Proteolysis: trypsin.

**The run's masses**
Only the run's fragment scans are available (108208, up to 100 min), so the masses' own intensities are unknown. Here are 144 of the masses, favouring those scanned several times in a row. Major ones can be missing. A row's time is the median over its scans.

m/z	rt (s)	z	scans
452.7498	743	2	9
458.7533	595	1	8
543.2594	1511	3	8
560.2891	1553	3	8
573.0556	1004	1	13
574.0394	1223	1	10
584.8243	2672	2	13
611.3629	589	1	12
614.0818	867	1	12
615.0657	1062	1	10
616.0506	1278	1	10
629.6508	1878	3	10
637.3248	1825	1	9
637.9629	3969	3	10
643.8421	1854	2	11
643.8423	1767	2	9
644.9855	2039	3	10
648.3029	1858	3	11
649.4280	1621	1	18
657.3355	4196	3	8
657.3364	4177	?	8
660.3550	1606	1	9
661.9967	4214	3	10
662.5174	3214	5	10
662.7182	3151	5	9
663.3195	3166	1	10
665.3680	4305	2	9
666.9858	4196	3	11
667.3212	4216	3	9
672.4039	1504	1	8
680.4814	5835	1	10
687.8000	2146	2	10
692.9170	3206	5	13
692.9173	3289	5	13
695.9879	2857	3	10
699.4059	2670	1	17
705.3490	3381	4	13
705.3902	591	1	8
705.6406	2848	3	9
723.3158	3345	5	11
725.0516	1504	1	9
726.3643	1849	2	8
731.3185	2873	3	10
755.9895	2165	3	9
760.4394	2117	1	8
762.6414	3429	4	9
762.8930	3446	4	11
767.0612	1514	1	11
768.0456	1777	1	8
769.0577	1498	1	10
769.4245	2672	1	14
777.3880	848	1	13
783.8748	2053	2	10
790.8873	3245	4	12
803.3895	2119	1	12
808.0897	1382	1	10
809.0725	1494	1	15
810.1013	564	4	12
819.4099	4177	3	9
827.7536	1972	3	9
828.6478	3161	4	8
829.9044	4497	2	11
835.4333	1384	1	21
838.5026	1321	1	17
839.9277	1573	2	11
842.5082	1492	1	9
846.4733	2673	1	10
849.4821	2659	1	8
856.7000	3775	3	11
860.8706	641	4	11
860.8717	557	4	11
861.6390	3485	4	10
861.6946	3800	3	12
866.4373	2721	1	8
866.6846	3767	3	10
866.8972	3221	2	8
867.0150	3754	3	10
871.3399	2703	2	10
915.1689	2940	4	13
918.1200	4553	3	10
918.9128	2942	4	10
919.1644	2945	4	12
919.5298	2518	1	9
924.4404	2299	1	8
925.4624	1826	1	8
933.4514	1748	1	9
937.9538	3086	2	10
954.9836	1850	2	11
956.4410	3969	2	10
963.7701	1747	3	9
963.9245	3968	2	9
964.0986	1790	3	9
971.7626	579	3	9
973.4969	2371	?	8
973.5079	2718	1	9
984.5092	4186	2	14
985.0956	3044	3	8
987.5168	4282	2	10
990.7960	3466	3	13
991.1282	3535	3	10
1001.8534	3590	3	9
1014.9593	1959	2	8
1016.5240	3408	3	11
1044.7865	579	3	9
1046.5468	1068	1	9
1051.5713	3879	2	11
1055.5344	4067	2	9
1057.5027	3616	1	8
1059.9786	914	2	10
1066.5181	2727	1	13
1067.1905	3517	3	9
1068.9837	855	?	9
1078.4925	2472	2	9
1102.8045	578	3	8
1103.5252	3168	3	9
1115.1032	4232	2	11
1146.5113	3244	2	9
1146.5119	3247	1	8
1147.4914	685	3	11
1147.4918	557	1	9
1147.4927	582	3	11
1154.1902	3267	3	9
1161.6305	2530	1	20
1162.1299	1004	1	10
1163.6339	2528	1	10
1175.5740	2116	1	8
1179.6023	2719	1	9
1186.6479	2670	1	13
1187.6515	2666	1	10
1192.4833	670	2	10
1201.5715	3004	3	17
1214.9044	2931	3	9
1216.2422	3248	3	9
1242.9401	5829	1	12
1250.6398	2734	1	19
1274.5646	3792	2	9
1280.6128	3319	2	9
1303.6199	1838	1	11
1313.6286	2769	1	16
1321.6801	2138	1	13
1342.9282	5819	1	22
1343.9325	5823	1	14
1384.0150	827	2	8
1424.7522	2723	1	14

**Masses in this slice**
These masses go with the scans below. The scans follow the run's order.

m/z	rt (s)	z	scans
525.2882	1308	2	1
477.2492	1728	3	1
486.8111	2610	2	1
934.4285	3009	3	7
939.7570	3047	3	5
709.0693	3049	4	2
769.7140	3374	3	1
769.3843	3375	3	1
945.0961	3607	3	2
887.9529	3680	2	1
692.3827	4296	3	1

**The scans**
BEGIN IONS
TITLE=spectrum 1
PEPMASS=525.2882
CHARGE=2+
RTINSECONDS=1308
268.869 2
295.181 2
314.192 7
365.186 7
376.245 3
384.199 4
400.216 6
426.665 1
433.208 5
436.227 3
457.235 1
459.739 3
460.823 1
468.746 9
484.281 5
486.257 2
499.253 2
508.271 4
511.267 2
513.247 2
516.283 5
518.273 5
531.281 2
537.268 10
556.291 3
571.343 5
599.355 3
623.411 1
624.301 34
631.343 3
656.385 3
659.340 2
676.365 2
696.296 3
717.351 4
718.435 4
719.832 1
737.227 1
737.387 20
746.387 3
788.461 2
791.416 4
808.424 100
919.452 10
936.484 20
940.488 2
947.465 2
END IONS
Fragment assignments: y3+ 365.186, y4+ 436.227, y9-H2O++ 459.739, y9++ 468.746, parent-H2O++ 516.283, y5+ 537.268, y6+ 624.301, y7+ 737.387, y8+ 808.424, y9-NH3+ 919.452, y9+ 936.484
Hits:
#1 IQALSTASMK (secure, 99%)

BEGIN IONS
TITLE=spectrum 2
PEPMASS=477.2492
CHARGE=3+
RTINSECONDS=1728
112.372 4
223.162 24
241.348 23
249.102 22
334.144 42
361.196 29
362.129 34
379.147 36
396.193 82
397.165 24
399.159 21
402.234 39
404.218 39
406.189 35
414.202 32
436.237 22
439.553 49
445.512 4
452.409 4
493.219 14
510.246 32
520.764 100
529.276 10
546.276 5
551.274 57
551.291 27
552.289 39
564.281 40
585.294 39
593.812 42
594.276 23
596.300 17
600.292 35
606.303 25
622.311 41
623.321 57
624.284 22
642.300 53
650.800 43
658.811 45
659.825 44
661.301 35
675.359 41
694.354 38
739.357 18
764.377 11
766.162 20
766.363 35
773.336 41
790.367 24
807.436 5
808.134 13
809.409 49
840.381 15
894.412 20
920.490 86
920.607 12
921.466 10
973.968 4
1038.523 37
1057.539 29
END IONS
Fragment assignments: b7-NH3++ 396.193, int(MQH) 397.165, y4+ 404.218, y12+++ 439.553, b4-NH3+ 493.219, b4+ 510.246, y10-NH3++ 520.764, y10++ 529.276, y5+ 551.274, b5-NH3+ 606.303, y6+ 622.311, b5+ 623.321, y7-H2O+ 675.359, y8-NH3+ 790.367, y9+ 920.490, y10+ 1057.539
Hits:
#1 IMQHLNAAFEGAK (probable, 95%)

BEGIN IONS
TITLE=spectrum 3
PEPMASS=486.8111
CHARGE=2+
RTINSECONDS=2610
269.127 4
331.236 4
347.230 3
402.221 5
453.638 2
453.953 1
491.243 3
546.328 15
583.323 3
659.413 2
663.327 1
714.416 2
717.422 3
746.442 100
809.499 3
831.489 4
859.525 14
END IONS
Fragment assignments: y3+ 331.236, y5+ 546.328, y6+ 659.413, y7+ 746.442, y8+ 859.525
Hits:
#1 LISLQSAIK (secure, 99%)

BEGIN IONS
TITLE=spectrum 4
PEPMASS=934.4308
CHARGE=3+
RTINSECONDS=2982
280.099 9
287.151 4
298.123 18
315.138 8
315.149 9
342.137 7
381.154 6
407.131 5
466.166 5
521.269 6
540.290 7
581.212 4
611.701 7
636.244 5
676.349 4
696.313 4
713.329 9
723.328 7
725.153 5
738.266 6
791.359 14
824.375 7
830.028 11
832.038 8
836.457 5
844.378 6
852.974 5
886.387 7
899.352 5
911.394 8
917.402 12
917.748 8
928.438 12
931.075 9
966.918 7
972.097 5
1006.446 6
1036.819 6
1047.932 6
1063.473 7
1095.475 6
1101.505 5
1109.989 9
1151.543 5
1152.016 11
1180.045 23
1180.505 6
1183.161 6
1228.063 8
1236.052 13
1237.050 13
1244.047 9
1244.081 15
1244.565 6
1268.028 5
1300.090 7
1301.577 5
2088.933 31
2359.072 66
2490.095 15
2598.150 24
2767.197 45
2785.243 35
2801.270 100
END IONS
Fragment assignments: a2+ 287.151, b2-NH3+ 298.123, b2+ 315.149, y4-H2O+ 521.269, y5+ 676.349, b6-NH3+ 696.313, b6+ 713.329, parent-H2O+++ 928.438, b17++ 1006.446, b18++ 1063.473, y19++ 1151.543, y20++ 1180.045, y21++ 1244.081, y17+ 2088.933, y20+ 2359.072, y22-NH3+ 2598.150, parent+ 2801.270
Hits:
#1 WQQGNVFSC[Carbamidomethyl]SVMHEALHNHYTQK (probable, 90%)

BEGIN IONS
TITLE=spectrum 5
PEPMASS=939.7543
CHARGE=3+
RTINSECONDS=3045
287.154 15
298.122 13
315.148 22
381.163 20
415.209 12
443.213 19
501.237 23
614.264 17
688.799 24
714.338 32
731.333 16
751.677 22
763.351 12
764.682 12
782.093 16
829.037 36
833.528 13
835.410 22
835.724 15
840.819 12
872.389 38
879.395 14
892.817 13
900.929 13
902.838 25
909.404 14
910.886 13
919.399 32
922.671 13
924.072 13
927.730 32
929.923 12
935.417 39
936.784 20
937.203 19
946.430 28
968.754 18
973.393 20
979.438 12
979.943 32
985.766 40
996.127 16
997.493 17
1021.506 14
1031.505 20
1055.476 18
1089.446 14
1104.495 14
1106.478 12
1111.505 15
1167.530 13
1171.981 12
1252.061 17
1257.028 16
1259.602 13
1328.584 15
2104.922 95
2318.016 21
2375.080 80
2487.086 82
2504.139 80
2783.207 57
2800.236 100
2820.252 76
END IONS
Fragment assignments: a2+ 287.154, b2-NH3+ 298.122, b2+ 315.148, a3+ 415.209, b5+ 614.264, y16++ 979.438, b9-H2O+ 1089.446, y21++ 1252.061, y17+ 2104.922, y19+ 2318.016, y20+ 2375.080
Hits:
#1 WQQGNVFSC[Carbamidomethyl]SVM[Oxidation]HEALHNHYTQK (outside chance, 30%)
#2 something else (favoured, 70%)

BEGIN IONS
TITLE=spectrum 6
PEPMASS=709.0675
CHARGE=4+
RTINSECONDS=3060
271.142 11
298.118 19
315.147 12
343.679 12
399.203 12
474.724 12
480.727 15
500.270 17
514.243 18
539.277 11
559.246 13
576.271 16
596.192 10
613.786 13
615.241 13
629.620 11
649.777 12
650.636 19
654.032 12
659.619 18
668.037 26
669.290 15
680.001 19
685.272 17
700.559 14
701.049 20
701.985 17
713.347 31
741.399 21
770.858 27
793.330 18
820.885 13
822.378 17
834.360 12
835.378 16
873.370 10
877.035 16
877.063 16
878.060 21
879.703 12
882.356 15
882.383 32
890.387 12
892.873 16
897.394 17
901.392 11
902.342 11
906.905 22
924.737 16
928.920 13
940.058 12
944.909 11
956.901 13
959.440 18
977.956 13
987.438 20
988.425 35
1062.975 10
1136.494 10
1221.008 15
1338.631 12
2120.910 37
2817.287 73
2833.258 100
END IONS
Fragment assignments: int(GNV) 271.142, b2-NH3+ 298.118, b2+ 315.147, int(QGNV) 399.203, y12+++ 514.243, y4+ 539.277, y14+++ 576.271, y15+++ 629.620, b6+ 713.347, y12++ 770.858, b16-H2O++ 928.920, y7+ 959.440, y16++ 987.438, b18-NH3++ 1062.975, b20-NH3++ 1221.008, y17+ 2120.910, parent+ 2833.258
Hits:
#1 WQQGNVFSC[Carbamidomethyl]SVMHEALH[Oxidation]NH[Oxidation]YTQK (outside chance, 35%)
#2 something else (favoured, 65%)

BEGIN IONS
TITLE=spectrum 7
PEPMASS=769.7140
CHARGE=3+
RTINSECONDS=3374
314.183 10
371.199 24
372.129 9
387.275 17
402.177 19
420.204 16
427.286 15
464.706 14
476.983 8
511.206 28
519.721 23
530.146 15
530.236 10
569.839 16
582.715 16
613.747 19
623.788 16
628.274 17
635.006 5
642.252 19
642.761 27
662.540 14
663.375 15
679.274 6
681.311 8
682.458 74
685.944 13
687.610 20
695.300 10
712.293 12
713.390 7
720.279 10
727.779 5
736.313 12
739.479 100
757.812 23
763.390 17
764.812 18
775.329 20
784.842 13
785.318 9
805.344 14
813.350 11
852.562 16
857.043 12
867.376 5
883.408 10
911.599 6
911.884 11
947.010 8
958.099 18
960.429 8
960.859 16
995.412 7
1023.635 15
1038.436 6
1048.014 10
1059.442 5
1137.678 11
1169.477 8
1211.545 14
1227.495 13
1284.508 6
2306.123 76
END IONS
Fragment assignments: y3+ 387.275, b4+ 420.204, b11-NH3++ 511.206, b11++ 519.721, b13++ 613.747, b14++ 642.252, y15++ 663.375, y6+ 682.458, b17++ 727.779, b7+ 736.313, y7+ 739.479, parent-H2O+++ 763.390, b8-H2O+ 775.329, y8+ 852.562, b22++ 960.429, y11+ 1023.635, b11+ 1038.436, y13+ 1137.678, b12+ 1169.477, parent+ 2306.123
Hits:
#1 GPQHMQGGMGGMGGGGGLGPVVVLR with an M+1 precursor (probable, 90%)

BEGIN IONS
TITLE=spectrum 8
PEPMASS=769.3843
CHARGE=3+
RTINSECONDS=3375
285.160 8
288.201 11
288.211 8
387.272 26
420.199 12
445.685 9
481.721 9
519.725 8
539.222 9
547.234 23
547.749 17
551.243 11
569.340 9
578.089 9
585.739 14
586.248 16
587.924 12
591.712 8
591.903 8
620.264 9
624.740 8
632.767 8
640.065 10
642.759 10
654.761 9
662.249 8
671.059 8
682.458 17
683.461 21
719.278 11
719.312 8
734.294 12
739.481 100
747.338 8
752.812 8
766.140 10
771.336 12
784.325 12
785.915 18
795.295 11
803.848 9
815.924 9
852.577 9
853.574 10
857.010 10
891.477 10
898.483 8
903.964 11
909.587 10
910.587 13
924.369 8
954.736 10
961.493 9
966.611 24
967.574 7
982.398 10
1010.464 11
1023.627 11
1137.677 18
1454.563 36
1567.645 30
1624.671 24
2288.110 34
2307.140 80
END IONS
Fragment assignments: y2+ 288.201, y3+ 387.272, b4+ 420.199, b11++ 519.725, b5+ 551.243, y13++ 569.340, b15-NH3++ 662.249, y6+ 682.458, b17-NH3++ 719.278, y7+ 739.481, b18++ 784.325, y18++ 785.915, b19-H2O++ 803.848, y8+ 852.577, y8+ isotope 853.574, y9+ 909.587, b9+ 924.369, y10+ 966.611, y11+ 1023.627, y13+ 1137.677, b17+ 1454.563, b18+ 1567.645, b19+ 1624.671
Hits:
#1 GPQHMQGGMGGMGGGGGLGPVVVLR (secure, 99%)

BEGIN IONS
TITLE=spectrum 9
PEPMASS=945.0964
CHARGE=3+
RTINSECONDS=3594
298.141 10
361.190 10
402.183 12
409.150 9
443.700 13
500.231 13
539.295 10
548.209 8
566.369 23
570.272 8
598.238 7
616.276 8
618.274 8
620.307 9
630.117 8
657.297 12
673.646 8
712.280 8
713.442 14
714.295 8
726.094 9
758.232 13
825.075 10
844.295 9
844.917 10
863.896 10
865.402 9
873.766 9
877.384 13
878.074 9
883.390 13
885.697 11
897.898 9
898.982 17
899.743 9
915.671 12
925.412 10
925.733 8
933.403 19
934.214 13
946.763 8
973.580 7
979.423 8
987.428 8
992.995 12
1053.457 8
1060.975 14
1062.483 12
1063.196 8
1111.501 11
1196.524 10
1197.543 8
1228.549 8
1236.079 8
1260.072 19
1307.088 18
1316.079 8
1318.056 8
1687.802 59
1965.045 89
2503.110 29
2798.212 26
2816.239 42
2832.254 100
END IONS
Fragment assignments: b4+ 500.231, y4+ 539.295, y10-NH3++ 620.307, y14++ 863.896, y7-H2O+ 925.412, y16++ 987.428, y17++ 1060.975, y21++ 1260.072
Hits:
#1 WQQGNVFSC[Carbamidomethyl]SVM[Oxidation]HEALH[Oxidation]NHYTQK (outside chance, 10%)
#2 WQQGNVFSC[Carbamidomethyl]SVM[Oxidation]H[Oxidation]EALHNHYTQK (outside chance, 10%)
#3 WQQGNVFSC[Carbamidomethyl]SVM[Oxidation]HEALHNH[Oxidation]YTQK (outside chance, 10%)
#4 something else (favoured, 70%)
The peaks do not settle the modification site.

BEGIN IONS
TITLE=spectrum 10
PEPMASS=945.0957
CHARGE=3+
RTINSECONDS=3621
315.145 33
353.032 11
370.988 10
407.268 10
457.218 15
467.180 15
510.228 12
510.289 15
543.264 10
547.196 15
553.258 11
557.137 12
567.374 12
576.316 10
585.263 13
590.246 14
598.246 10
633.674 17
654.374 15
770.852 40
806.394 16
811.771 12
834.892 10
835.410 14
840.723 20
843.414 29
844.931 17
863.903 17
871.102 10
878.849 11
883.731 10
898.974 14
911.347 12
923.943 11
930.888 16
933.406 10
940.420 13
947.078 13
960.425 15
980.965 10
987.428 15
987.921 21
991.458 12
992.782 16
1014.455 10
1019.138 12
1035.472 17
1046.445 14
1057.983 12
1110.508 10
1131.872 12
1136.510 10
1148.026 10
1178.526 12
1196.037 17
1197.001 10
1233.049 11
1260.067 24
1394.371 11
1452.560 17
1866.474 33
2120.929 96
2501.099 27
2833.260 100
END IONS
Fragment assignments: none
Hits: not identified

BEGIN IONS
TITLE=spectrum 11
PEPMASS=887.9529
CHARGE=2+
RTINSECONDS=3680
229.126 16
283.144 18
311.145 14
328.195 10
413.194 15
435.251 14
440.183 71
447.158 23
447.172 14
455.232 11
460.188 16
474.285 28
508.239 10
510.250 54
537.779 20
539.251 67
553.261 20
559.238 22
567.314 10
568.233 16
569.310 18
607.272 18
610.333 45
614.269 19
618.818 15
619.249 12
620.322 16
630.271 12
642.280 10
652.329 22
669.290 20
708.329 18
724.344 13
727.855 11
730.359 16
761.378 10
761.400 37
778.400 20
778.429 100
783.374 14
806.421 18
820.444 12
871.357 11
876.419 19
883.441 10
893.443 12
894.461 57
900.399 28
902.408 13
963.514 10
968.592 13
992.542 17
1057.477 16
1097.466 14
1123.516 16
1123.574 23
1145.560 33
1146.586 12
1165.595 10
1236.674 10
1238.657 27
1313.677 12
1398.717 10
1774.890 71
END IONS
Fragment assignments: a2+ 283.144, b2+ 311.145, b3+ 440.183, b4+ 539.251, y5+ 610.333, y11++ 618.818, b5+ 652.329, y7-NH3+ 761.400, y7+ 778.429, b6+ 783.374, y14++ 806.421, y8-NH3+ 876.419, y8+ 893.443, y9+ 992.542, y10+ 1123.574, y11+ 1236.674, parent+ 1774.890
Hits:
#1 YFEVIMVDPAHNAIR (secure, 99%)

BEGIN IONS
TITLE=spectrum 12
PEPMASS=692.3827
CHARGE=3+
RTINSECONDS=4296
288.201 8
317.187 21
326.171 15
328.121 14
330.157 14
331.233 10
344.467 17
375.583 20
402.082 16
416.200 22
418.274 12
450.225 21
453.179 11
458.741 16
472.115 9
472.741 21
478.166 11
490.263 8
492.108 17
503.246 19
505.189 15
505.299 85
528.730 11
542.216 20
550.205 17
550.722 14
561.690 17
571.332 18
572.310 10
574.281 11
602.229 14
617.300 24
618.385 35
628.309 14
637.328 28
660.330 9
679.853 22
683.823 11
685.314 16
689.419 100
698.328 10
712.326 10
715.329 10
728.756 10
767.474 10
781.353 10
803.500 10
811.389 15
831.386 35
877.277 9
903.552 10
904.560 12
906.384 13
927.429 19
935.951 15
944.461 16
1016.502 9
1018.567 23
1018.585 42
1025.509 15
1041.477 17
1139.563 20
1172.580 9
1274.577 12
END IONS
Fragment assignments: a3+ 317.187, y3+ 331.233, b8++ 416.200, y4+ 418.274, b9++ 472.741, b5+ 503.246, y5+ 505.299, b6+ 574.281, y6+ 618.385, b12-H2O++ 628.309, b12++ 637.328, b7-NH3+ 685.314, y7+ 689.419, b8+ 831.386, y9+ 903.552, b9-NH3+ 927.429, b9+ 944.461, y10+ 1018.585, b11+ 1172.580
Hits:
#1 TKDTGAQELLDTLALSSAIK (secure, 99%)

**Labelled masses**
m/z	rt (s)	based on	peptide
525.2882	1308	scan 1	IQALSTASMK
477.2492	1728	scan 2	IMQHLNAAFEGAK
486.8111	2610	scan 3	LISLQSAIK
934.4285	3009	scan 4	WQQGNVFSC[Carbamidomethyl]SVMHEALHNHYTQK
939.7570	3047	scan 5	WQQGNVFSC[Carbamidomethyl]SVM[Oxidation]HEALHNHYTQK (only a guess)
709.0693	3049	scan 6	WQQGNVFSC[Carbamidomethyl]SVMHEALH[Oxidation]NH[Oxidation]YTQK (only a guess)
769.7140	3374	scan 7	GPQHMQGGMGGMGGGGGLGPVVVLR with an M+1 precursor
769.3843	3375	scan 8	GPQHMQGGMGGMGGGGGLGPVVVLR
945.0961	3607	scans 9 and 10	WQQGNVFSC[Carbamidomethyl]SVM[Oxidation]HEALH[Oxidation]NHYTQK (only a guess)
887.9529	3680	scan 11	YFEVIMVDPAHNAIR
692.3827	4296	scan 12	TKDTGAQELLDTLALSSAIK